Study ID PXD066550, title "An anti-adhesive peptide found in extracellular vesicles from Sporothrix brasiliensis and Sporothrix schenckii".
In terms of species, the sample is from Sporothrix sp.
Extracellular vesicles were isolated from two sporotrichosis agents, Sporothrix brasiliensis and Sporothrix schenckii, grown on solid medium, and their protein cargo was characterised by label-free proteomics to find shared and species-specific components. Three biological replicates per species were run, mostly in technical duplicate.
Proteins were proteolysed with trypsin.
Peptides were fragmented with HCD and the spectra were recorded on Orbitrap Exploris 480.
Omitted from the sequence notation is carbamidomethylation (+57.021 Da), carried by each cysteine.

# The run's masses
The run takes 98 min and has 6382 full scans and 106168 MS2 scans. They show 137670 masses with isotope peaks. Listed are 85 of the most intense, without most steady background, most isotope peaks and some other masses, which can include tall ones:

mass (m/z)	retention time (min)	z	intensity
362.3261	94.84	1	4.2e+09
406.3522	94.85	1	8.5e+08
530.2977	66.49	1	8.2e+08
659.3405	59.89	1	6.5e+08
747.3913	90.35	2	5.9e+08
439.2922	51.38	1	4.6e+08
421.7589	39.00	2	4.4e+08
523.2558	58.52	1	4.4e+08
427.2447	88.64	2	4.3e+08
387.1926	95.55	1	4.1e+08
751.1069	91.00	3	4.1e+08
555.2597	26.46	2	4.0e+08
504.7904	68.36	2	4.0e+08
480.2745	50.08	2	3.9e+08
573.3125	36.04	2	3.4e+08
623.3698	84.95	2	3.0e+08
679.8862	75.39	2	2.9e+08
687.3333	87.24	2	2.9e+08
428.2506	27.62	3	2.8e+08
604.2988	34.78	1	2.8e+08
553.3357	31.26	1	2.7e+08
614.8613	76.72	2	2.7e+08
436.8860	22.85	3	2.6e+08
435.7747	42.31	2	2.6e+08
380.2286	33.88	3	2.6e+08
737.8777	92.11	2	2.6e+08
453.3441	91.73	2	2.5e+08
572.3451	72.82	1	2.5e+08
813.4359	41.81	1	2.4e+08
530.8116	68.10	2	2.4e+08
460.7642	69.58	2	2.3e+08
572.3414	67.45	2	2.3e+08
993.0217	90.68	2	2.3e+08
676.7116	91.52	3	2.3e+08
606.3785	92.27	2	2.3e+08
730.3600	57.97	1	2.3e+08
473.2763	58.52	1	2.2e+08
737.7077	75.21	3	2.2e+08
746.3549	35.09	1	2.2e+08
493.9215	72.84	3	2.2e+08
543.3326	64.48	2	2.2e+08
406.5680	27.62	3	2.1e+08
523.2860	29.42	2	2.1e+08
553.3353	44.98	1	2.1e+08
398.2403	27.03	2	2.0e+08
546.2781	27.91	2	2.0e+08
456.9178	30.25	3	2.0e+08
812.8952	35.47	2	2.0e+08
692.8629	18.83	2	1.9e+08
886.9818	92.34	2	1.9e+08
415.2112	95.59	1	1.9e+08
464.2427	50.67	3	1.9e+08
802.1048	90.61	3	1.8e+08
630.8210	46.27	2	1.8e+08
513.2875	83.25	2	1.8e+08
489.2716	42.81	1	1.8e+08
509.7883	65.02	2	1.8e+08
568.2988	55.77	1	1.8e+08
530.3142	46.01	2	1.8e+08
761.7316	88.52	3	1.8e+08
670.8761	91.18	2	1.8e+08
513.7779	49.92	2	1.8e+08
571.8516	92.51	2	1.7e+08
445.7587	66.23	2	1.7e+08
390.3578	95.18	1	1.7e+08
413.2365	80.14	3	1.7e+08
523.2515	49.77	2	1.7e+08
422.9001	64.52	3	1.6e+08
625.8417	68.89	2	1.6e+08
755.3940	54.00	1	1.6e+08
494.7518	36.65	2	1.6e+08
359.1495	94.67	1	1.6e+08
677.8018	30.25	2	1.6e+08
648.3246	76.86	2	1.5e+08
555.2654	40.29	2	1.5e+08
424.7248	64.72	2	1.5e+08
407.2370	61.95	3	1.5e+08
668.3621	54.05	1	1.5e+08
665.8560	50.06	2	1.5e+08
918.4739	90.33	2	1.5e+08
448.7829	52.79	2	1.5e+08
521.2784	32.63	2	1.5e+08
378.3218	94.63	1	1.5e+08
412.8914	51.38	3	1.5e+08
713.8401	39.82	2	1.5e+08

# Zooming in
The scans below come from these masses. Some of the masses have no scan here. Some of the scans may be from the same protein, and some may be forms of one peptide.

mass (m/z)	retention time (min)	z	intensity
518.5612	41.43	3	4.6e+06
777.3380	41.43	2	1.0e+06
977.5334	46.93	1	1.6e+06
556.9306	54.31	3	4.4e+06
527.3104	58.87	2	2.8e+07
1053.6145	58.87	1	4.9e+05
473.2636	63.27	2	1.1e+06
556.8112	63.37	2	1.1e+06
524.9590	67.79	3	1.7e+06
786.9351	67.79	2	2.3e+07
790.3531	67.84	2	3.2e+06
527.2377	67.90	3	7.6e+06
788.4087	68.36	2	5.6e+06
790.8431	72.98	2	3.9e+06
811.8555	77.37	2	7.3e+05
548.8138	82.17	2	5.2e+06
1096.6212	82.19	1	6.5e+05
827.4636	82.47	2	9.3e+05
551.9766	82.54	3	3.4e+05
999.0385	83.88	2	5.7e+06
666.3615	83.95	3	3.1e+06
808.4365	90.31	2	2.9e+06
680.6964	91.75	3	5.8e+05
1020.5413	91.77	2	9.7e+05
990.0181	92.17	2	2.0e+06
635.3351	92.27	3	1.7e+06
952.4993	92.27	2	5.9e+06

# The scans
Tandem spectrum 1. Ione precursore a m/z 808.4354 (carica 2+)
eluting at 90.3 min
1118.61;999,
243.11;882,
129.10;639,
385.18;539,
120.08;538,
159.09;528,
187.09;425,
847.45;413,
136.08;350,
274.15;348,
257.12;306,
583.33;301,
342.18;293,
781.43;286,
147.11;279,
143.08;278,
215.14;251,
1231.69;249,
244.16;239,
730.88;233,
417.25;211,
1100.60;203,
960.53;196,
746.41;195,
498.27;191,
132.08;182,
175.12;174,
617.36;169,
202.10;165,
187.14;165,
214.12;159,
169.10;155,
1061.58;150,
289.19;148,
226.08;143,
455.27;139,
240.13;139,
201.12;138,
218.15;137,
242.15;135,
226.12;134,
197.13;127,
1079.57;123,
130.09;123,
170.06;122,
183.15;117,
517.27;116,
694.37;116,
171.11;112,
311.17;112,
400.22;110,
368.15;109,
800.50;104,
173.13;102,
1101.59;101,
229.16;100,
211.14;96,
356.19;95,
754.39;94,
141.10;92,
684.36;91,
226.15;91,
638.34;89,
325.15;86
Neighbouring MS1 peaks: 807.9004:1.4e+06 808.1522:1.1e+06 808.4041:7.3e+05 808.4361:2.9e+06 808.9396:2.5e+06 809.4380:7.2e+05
Explained peaks: y1 147.11 | y2 218.15 | y3 289.19 | y4 417.25 | y6 617.36 | y7 746.41 | y8 847.45 | y9 960.53 | y10 1061.58 | y11 1118.61 | y12 1231.69 | b1 143.08 | b2 257.12 | b3 385.18 | b4 498.27 | y1-H2O 129.10 | y1-NH3 130.09 | y2-NH3 201.12 | y4-NH3 400.22 | y11-H2O 1100.60 | b3-NH3 368.15 | int(NQI) 356.19
Proposed peptide: [Carbamyl]-VNQIGTLTESIQAAK
Estimated confidence: 0.85

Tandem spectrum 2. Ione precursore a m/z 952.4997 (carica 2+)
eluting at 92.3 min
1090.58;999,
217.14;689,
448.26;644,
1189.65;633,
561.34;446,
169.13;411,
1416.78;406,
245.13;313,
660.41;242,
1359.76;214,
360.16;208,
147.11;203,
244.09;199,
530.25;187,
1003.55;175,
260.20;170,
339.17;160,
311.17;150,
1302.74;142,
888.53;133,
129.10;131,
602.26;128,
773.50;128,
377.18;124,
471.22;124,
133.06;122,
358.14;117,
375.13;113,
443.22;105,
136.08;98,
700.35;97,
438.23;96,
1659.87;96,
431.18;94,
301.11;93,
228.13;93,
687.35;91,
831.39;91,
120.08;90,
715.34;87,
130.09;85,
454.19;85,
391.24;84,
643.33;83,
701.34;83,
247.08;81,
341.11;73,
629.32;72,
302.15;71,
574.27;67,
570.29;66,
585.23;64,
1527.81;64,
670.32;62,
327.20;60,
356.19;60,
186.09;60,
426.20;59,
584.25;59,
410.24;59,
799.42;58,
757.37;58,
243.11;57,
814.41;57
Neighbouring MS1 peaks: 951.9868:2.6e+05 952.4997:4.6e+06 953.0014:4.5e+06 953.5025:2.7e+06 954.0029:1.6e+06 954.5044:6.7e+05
Explained peaks: y1 147.11 | y2 260.20 | y3 391.24 | y4 448.26 | y5 561.34 | y6 660.41 | y7 773.50 | y8 888.53 | y9 1003.55 | y10 1090.58 | y11 1189.65 | y12 1302.74 | y13 1359.76 | y14 1416.78 | y16 1659.87 | b2 245.13 | b3 360.16 | b6 602.26 | b7 715.34 | b8 814.41 | y1-H2O 129.10 | y1-NH3 130.09 | y15-NH3 1527.81 | b6-H2O 584.25 | b6-NH3 585.23 | a2 217.14 | a6 574.27 | a7 687.35 | int(QG) 186.09 | int(GGL) 228.13 | int(QGG) 243.11 | int(DQ) 244.09 | int(MD) 247.08 | int(DQG) 301.11 | int(IGM) 302.15 | int(GGLV) 327.20 | int(QGGL) 356.19 | int(DQGG) 358.14 | int(MDQ) 375.13 | int(SDDI) 431.18
Proposed peptide: IMDQGGLVSDDIVIGMIK
Estimated confidence: 0.99

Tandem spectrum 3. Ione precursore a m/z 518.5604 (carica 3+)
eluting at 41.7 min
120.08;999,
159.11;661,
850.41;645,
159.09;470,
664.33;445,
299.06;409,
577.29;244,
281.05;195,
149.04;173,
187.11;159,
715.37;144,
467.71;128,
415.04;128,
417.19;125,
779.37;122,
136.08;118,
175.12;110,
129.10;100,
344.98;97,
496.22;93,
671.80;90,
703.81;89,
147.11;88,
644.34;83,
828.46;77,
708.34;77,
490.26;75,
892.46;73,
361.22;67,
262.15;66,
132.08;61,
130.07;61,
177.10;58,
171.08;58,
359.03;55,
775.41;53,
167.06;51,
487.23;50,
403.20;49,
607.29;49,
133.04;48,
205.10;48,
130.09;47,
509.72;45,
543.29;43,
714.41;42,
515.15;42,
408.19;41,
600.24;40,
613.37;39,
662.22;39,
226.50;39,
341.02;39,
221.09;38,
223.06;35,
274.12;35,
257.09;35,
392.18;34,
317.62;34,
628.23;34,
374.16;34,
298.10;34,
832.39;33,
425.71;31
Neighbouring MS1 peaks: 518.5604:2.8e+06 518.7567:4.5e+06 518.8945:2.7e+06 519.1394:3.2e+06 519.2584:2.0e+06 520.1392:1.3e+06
Explained peaks: y1 175.12 | y5 607.29 | y6 708.34 | y7 779.37 | y8 892.46 | y12++ 703.81 | b2 205.10 | b5 662.22 | y5-CH4SO 543.29 | y6-CH4SO 644.34 | y7-CH4SO 715.37 | y8-CH4SO 828.46 | y12-CH4SO++ 671.80 | a2 177.10 | int(GCCH) 515.15 | Imm-F 120.08 | Imm-C(cam) 133.04
Proposed peptide: FGCCHLATGDM[Oxidation]LR
Estimated confidence: 0.99

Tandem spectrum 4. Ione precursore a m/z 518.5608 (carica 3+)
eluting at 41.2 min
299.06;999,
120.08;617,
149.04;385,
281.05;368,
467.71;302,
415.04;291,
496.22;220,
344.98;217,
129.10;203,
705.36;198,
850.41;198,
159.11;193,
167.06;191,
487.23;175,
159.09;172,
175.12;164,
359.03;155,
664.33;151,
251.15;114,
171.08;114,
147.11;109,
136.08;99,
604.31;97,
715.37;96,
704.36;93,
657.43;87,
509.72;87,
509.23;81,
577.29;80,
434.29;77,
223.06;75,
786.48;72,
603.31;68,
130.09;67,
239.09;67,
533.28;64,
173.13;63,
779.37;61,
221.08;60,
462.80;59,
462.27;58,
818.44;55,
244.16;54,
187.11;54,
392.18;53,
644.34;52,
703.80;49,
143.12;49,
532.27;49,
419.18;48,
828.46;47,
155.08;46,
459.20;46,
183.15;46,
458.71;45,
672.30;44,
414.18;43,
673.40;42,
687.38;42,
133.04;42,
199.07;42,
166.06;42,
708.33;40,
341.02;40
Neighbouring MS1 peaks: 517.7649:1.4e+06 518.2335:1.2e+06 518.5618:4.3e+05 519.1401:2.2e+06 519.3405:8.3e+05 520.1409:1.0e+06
Same precursor as scan 3. Recurring here: scan 3's y1, y6, y7 and y12++.
Explained peaks: y1 175.12 | y6 708.33 | y7 779.37 | y12++ 703.80 | y6-CH4SO 644.34 | y7-CH4SO 715.37 | y8-CH4SO 828.46 | Imm-F 120.08 | Imm-C(cam) 133.04
Proposed peptide: FGCCHLATGDM[Oxidation]LR
Estimated confidence: 0.90

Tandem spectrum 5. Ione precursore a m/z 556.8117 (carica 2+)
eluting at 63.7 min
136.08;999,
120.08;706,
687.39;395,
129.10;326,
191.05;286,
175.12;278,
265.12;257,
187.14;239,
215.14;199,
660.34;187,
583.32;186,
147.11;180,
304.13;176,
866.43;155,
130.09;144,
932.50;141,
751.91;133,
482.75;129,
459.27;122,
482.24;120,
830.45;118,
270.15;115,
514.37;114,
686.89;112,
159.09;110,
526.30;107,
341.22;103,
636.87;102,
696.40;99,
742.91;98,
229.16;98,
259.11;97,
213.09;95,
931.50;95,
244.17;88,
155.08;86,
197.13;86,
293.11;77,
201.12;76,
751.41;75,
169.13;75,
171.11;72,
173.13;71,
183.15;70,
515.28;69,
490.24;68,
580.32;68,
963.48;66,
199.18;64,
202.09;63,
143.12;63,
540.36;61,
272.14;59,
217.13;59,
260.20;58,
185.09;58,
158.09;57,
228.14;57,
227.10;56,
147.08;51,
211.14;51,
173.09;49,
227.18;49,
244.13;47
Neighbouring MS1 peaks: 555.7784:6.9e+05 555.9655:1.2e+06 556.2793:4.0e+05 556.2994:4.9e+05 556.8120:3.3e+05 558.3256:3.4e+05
Explained peaks: y1 147.11 | y6 526.30 | y7 583.32 | y8 696.40 | b1 191.05 | b2 304.13 | y1-H2O 129.10 | y1-NH3 130.09
Proposed peptide: [Carbamyl]-M[Oxidation]ILIGPPGAGK
Estimated confidence: 0.40

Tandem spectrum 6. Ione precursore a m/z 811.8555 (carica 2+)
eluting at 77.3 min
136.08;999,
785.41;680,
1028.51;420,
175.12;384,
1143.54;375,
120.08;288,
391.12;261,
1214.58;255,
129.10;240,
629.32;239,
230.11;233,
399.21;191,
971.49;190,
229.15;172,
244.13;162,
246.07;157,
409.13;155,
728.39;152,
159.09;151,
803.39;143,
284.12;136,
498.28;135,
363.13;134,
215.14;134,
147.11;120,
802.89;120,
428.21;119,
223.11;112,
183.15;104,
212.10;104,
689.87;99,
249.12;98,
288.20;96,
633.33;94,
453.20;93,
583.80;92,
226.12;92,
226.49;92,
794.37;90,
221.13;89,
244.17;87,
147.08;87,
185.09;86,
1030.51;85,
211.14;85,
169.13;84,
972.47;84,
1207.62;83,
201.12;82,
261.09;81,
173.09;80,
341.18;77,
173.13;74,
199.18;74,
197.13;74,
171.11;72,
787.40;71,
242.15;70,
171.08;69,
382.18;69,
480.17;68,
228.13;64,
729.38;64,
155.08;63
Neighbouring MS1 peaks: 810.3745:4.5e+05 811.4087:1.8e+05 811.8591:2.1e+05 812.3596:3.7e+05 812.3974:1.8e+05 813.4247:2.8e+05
Explained peaks: y1 175.12 | y3 399.21 | y4 498.28 | y5 629.32 | y6 728.39 | y7 785.41 | y8 971.49 | y9 1028.51 | y10 1143.54 | y11 1214.58 | b2 246.07 | b3 409.13 | b4 480.17 | y3-NH3 382.18 | b3-H2O 391.12 | Imm-Y 136.08 | Imm-W 159.09
Proposed peptide: [Carbamyl]-DSYADGWGVMVSHR
Estimated confidence: 0.85

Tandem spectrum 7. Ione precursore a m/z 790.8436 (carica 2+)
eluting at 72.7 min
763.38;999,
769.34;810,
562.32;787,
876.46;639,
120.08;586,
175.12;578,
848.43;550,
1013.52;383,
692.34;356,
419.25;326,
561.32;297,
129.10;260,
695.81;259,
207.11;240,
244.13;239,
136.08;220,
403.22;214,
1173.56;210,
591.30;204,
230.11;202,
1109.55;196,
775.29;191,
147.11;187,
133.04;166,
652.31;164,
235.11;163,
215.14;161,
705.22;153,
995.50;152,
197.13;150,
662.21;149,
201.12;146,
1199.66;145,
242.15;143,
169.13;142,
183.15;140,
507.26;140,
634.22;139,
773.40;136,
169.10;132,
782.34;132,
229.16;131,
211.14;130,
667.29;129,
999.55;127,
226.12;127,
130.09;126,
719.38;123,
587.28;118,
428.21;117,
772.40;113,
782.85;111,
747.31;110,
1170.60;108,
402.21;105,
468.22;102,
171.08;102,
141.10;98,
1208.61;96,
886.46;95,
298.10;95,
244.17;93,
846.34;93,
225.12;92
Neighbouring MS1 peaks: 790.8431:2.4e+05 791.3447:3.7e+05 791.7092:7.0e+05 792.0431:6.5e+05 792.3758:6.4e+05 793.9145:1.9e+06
Explained peaks: y1 175.12 | y3 419.25 | y5 591.30 | y6 692.34 | y7 763.38 | y8 876.46 | y9 1013.52 | y10 1173.56 | y10++ 587.28 | y11++ 667.29 | y12++ 695.81 | b5 705.22 | y3-NH3 402.21 | precursor-NH3++ 782.34 | int(ATG) 230.11 | Imm-F 120.08 | Imm-C(cam) 133.04
Proposed peptide: [Carbamyl]-FGCCHLATGDMLR
Estimated confidence: 0.85

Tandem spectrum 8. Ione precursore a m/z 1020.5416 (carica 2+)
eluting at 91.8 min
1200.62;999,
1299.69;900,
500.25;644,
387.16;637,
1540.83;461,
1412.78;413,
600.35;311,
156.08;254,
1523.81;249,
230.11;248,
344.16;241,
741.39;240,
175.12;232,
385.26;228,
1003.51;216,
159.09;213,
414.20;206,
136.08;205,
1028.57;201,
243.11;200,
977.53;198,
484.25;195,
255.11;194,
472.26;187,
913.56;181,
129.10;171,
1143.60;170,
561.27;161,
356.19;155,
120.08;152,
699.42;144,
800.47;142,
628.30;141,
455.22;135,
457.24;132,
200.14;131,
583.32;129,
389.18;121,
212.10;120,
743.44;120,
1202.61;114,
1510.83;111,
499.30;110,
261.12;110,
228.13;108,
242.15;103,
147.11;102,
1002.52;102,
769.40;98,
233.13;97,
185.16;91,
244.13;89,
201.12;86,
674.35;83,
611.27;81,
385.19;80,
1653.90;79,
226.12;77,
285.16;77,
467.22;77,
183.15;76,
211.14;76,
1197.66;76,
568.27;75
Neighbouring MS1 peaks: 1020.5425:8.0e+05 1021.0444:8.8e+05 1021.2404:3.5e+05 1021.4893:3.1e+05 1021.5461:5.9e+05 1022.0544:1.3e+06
Explained peaks: y1 175.12 | y3 385.26 | y4 499.30 | y5 600.35 | y6 699.42 | y7 800.47 | y8 913.56 | y9 1028.57 | y10 1143.60 | y11 1200.62 | y12 1299.69 | y13 1412.78 | y14 1540.83 | y15 1653.90 | b3 387.16 | b4 500.25 | b5 628.30 | b6 741.39 | y5-NH3 583.32 | y14-NH3 1523.81 | b2-H2O 255.11 | b5-NH3 611.27 | a4 472.26 | int(PL-CO) 183.15 | int(NI-CO) 200.14 | int(TV) 201.12 | int(PL) 211.14 | int(NP) 212.10 | int(NI) 228.13 | int(IQ) 242.15 | int(QN) 243.11 | int(QNI) 356.19 | int(QNIQ) 484.25
Proposed peptide: [Carbamyl]-TQNIQIVGDDLTVTNPLR
Estimated confidence: 0.85

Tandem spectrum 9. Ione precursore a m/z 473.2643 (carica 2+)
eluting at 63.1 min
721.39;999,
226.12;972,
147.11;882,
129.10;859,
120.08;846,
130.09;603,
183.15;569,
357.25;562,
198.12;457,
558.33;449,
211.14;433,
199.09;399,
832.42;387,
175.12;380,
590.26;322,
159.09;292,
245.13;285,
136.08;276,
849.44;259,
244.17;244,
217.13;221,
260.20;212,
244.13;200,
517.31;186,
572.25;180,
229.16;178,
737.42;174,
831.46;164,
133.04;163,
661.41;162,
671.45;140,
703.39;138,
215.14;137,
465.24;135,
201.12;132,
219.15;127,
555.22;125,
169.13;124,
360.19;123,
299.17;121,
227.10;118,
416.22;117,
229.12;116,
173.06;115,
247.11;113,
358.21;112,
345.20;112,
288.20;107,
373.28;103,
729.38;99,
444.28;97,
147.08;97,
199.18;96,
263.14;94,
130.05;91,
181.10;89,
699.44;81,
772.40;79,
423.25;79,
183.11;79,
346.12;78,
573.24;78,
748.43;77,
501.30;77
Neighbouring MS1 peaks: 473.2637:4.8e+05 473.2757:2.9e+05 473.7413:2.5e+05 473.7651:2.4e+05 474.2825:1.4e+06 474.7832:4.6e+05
Explained peaks: y1 147.11 | y2 260.20 | y3 373.28 | y6 671.45 | b5 573.24 | y1-H2O 129.10 | y1-NH3 130.09 | Imm-C(cam) 133.04
Proposed peptide: [Carbamyl]-ACNALLLK
Estimated confidence: 0.40

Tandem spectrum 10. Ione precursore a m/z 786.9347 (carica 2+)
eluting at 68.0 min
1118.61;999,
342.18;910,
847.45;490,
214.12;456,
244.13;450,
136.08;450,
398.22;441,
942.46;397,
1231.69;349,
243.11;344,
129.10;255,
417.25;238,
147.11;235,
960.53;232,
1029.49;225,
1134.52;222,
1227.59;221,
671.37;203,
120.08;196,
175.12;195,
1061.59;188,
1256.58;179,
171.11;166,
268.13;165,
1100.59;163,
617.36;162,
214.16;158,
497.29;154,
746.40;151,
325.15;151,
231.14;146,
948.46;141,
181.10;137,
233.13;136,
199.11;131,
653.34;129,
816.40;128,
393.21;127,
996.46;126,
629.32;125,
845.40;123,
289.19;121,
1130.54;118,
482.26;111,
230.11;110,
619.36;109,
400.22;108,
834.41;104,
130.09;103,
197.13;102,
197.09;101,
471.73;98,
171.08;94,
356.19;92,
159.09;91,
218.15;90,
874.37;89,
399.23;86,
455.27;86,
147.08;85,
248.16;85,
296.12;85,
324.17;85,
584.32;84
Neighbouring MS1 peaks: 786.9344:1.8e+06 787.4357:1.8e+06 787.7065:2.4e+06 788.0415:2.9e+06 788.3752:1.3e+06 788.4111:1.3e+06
Compared with scan 1, the neutral mass is about 43.00 Da lighter. Shared peaks include scan 1's y4, y6, y7, y8, y9, y10, y11 and y12. Shifted by that mass: that scan's b2 to 214.12, b3 to 342.18, b4 to 455.27.
Explained peaks: y1 147.11 | y2 218.15 | y3 289.19 | y4 417.25 | y6 617.36 | y7 746.40 | y8 847.45 | y9 960.53 | y10 1061.59 | y11 1118.61 | y12 1231.69 | b2 214.12 | b3 342.18 | b4 455.27 | y1-H2O 129.10 | y1-NH3 130.09 | y4-H2O 399.23 | y4-NH3 400.22 | y11-H2O 1100.59 | y13-H2O++ 671.37 | b2-NH3 197.09 | b3-H2O 324.17 | b3-NH3 325.15 | int(IG) 171.11 | int(NQ) 243.11 | int(NQI) 356.19
Proposed peptide: VNQIGTLTESIQAAK
Estimated confidence: 0.99

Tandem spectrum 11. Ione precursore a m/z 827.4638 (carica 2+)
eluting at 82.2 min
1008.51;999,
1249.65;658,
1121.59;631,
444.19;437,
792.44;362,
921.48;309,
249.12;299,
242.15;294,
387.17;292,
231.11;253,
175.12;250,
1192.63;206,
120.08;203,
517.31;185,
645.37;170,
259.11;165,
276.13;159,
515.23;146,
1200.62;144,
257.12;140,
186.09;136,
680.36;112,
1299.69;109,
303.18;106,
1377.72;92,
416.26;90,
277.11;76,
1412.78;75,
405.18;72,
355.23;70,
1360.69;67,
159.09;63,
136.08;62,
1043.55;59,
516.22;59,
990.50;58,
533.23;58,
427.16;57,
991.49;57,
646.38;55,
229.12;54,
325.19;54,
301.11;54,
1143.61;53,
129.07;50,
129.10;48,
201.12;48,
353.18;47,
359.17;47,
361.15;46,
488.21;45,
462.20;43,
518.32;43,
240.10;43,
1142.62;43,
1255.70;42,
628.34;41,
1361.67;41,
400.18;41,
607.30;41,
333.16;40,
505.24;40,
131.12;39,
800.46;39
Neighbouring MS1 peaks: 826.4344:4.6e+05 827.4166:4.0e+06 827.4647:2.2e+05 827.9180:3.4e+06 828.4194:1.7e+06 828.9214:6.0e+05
Compared with scan 8, the neutral mass is about 386.16 Da lighter. The peaks in common include that scan's y1, y7, y11, y12 and y13. Moved by the same mass: that scan's b5 to 242.15 (b2 here), b6 to 355.23 (b3 here).
Explained peaks: y1 175.12 | y7 800.46 | y11 1200.62 | y12 1299.69 | y13 1412.78 | b2 242.15 | b3 355.23
Proposed peptide: IQIVGDDLTVTNPLR
Estimated confidence: 0.85

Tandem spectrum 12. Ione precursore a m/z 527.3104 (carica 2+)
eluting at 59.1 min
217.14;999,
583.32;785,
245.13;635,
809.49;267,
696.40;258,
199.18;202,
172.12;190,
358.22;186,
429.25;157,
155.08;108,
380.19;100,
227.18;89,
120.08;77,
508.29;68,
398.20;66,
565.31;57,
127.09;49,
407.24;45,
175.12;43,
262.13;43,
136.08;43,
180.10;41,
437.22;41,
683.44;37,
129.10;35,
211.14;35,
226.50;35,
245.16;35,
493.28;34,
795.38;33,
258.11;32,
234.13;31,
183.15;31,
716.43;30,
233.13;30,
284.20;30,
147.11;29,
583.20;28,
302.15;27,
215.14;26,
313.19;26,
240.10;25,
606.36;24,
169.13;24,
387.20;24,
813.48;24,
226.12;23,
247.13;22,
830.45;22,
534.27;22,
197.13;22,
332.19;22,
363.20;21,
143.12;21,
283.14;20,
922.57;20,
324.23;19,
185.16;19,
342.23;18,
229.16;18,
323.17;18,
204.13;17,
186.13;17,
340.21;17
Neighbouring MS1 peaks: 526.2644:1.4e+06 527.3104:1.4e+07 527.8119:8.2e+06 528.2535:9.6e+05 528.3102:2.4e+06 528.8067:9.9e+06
Explained peaks: y1 147.11 | y2 204.13 | y4 332.19 | y5 429.25 | y7 583.32 | y8 696.40 | y9 809.49 | y10 922.57 | b2 245.13 | b3 358.22 | y1-H2O 129.10 | b3-H2O 340.21 | a2 217.14 | int(GP-CO) 127.09 | int(GP) 155.08 | int(IL-CO) 199.18 | int(PGA) 226.12 | int(IL) 227.18 | int(PGAG) 283.14 | int(LIG) 284.20 | int(PPGA) 323.17 | int(PPGAG) 380.19
Proposed peptide: MILIGPPGAGK
Estimated confidence: 0.99

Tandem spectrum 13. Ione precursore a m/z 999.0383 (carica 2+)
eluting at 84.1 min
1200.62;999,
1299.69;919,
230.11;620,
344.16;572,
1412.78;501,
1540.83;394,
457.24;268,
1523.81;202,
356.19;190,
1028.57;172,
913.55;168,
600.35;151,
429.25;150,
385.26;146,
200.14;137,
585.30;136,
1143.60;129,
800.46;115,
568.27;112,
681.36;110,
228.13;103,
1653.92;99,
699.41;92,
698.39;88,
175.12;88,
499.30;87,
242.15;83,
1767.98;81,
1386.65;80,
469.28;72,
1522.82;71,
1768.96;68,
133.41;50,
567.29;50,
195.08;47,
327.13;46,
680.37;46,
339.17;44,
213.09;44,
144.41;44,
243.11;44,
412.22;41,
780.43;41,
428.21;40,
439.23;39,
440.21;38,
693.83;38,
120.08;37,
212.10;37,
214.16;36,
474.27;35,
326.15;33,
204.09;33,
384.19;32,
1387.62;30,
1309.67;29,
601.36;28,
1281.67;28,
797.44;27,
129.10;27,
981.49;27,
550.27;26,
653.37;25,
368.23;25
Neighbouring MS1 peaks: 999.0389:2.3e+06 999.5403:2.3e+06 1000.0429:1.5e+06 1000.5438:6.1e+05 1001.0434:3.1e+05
Relative to scan 8, this peptide measures about 43.01 Da lighter. The peaks in common include scan 8's y8, y9, y10, y11, y12, y13, y14 and y15. Shifted by that mass: scan 8's b3 to 344.16, b4 to 457.24, b5 to 585.30, b6 to 698.39.
Explained peaks: y1 175.12 | y3 385.26 | y4 499.30 | y5 600.35 | y6 699.41 | y7 800.46 | y8 913.55 | y9 1028.57 | y10 1143.60 | y11 1200.62 | y12 1299.69 | y13 1412.78 | y14 1540.83 | y15 1653.92 | b2 230.11 | b3 344.16 | b4 457.24 | b5 585.30 | b6 698.39 | y3-NH3 368.23 | y12-H2O 1281.67 | y14-H2O 1522.82 | y14-NH3 1523.81 | b2-H2O 212.10 | b2-NH3 213.09 | b3-H2O 326.15 | b3-NH3 327.13 | b4-H2O 439.23 | b4-NH3 440.21 | b5-H2O 567.29 | b5-NH3 568.27 | b6-H2O 680.37 | b6-NH3 681.36 | b7-NH3 780.43 | a4 429.25 | int(NI-CO) 200.14 | int(IQ-CO) 214.16 | int(NI) 228.13 | int(IQ) 242.15 | int(QN) 243.11 | int(QNI) 356.19 | int(VTNP) 412.22 | int(NIQI) 469.28
Proposed peptide: TQNIQIVGDDLTVTNPLR
Estimated confidence: 0.99

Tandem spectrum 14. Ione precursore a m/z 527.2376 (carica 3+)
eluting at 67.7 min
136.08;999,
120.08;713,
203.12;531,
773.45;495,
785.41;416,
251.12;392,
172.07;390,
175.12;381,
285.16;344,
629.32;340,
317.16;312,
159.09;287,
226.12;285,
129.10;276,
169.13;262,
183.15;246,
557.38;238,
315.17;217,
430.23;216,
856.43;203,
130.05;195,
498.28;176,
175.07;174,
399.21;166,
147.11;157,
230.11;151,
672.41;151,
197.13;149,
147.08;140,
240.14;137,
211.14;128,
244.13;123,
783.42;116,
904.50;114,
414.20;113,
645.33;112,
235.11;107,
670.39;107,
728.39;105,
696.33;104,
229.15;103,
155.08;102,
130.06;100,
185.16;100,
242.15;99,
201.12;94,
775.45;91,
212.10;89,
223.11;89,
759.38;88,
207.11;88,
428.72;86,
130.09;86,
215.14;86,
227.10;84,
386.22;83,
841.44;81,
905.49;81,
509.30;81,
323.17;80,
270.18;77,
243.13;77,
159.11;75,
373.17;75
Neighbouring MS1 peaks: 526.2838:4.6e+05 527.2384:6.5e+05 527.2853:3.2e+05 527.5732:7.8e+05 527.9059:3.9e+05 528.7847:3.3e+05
Against scan 6, this peptide measures about 43.01 Da lighter. Recurring here: scan 6's y1, y3, y4, y5, y6 and y7.
Explained peaks: y1 175.12 | y3 399.21 | y4 498.28 | y5 629.32 | y5++ 315.17 | y6 728.39 | y7 785.41 | a2 175.07 | Imm-Y 136.08 | Imm-W 159.09
Proposed peptide: DSYADGWGVMVSHR
Estimated confidence: 0.90

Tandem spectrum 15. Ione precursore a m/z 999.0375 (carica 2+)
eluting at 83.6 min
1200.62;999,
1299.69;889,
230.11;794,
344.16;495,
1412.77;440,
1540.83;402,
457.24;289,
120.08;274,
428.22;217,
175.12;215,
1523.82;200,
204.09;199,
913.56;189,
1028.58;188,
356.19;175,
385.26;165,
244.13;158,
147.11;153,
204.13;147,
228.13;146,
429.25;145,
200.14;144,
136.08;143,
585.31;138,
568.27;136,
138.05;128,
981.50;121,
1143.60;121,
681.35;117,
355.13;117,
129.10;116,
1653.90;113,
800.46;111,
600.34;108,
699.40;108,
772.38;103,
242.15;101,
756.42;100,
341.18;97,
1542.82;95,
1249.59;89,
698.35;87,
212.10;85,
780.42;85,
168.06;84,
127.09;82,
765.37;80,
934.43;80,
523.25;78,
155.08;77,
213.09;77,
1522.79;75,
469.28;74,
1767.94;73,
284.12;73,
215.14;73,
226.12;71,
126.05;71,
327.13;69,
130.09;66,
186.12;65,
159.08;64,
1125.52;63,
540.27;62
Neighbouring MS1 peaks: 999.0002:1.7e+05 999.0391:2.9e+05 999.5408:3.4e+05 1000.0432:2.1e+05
The same precursor as scan 13. The peaks in common include that scan's y8, y9, y10, y11, y12, y13, y14 and y15.
Explained peaks: y1 175.12 | y3 385.26 | y5 600.34 | y6 699.40 | y7 800.46 | y8 913.56 | y9 1028.58 | y10 1143.60 | y11 1200.62 | y12 1299.69 | y13 1412.77 | y14 1540.83 | y15 1653.90 | y16 1767.94 | b2 230.11 | b3 344.16 | b4 457.24 | b5 585.31 | y14-NH3 1523.82 | b2-H2O 212.10 | b2-NH3 213.09 | b3-NH3 327.13 | b5-NH3 568.27 | b6-NH3 681.35 | b7-NH3 780.42 | int(NI-CO) 200.14 | int(LT) 215.14 | int(NI) 228.13 | int(IQ) 242.15 | int(QNI) 356.19 | int(NIQI) 469.28
Proposed peptide: TQNIQIVGDDLTVTNPLR
Estimated confidence: 0.99

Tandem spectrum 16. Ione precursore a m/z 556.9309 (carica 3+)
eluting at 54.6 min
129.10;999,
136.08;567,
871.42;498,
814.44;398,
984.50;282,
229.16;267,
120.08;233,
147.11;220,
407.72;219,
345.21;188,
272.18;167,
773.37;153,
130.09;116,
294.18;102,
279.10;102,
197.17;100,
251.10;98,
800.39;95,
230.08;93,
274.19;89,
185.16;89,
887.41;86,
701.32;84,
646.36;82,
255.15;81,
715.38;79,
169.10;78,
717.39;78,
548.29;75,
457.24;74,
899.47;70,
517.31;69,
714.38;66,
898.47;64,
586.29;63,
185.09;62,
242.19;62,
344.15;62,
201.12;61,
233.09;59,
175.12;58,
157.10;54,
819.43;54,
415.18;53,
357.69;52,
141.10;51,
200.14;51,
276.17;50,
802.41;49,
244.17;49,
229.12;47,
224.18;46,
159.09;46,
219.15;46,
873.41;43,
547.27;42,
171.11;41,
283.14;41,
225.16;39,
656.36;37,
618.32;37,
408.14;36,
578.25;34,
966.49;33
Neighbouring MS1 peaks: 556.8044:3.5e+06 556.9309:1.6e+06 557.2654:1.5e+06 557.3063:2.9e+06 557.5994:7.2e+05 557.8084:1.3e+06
Explained peaks: no ion series assigned
Proposed peptide: no reliable match

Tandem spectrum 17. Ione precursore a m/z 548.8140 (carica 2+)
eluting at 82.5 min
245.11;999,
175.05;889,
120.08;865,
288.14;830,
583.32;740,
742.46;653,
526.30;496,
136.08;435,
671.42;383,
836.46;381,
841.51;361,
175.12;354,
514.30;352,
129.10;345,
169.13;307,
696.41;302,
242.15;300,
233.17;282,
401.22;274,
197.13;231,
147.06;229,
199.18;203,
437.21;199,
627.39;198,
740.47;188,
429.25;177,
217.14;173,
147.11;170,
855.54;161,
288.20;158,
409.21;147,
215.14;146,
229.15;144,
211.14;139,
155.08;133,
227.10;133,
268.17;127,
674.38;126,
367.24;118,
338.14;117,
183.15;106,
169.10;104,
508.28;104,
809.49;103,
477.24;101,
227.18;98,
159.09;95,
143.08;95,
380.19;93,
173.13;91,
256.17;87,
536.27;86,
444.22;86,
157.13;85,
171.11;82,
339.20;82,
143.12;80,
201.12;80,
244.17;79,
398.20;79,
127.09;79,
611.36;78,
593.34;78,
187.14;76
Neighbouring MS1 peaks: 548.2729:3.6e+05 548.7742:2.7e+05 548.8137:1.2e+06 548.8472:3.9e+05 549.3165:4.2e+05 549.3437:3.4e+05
Compared with scan 12, the neutral mass is about 43.01 Da heavier. The peaks in common include scan 12's y1, y5, y7, y8 and y9. Shifted by that mass: that scan's b2 to 288.14, b3 to 401.22.
Explained peaks: y1 147.11 | y5 429.25 | y6 526.30 | y7 583.32 | y8 696.41 | y9 809.49 | b1 175.05 | b2 288.14 | b3 401.22 | y1-H2O 129.10 | a1 147.06 | int(IGP) 268.17 | int(PPGAG) 380.19
Proposed peptide: [Carbamyl]-MILIGPPGAGK
Estimated confidence: 0.90

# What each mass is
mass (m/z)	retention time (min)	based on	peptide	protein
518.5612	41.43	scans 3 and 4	FGCCHLATGDM[Oxidation]LR	ADK1
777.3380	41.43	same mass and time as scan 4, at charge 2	FGCCHLATGDM[Oxidation]LR	ADK1
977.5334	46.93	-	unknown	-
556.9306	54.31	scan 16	unknown	-
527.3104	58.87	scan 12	MILIGPPGAGK	ADK1
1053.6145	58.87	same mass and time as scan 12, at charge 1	MILIGPPGAGK	ADK1
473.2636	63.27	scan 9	[Carbamyl]-ACNALLLK (only a guess)	ENO1, if the peptide is right
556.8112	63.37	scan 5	[Carbamyl]-M[Oxidation]ILIGPPGAGK (only a guess)	ADK1, if the peptide is right
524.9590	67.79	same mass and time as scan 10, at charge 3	VNQIGTLTESIQAAK	ENO1
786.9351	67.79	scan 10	VNQIGTLTESIQAAK	ENO1
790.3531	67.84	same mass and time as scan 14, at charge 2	DSYADGWGVMVSHR	ENO1
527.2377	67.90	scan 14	DSYADGWGVMVSHR	ENO1
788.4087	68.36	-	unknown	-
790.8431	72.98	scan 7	[Carbamyl]-FGCCHLATGDMLR	ADK1
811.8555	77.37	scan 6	[Carbamyl]-DSYADGWGVMVSHR	ENO1
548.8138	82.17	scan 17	[Carbamyl]-MILIGPPGAGK	ADK1
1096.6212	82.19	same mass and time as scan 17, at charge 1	[Carbamyl]-MILIGPPGAGK	ADK1
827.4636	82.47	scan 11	IQIVGDDLTVTNPLR	ENO1
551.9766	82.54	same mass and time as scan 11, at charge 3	IQIVGDDLTVTNPLR	ENO1
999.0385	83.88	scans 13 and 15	TQNIQIVGDDLTVTNPLR	ENO1
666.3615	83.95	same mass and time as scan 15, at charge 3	TQNIQIVGDDLTVTNPLR	ENO1
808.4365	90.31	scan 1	[Carbamyl]-VNQIGTLTESIQAAK	ENO1
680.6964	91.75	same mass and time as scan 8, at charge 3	[Carbamyl]-TQNIQIVGDDLTVTNPLR	ENO1
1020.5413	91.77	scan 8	[Carbamyl]-TQNIQIVGDDLTVTNPLR	ENO1
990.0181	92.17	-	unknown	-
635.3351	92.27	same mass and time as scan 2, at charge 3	IMDQGGLVSDDIVIGMIK	ADK1
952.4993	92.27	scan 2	IMDQGGLVSDDIVIGMIK	ADK1

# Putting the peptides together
- Scans 1, 6, 8, 10, 11, 13, 14 and 15: 4 peptides of Enolase (ENO1, A0ABP0CY91, Sporothrix eucalyptigena). These scans cover residues 314-331 and 348-376 of its 438 residues. Scan 9 may belong here too.
- Scans 2, 3, 4, 7, 12 and 17: 3 peptides of Adenylate kinase (ADK1, A0ABP0CF88, Sporothrix eucalyptigena). These scans cover residues 44-54, 65-77 and 93-110 of its 274 residues. Scan 5 may belong here too.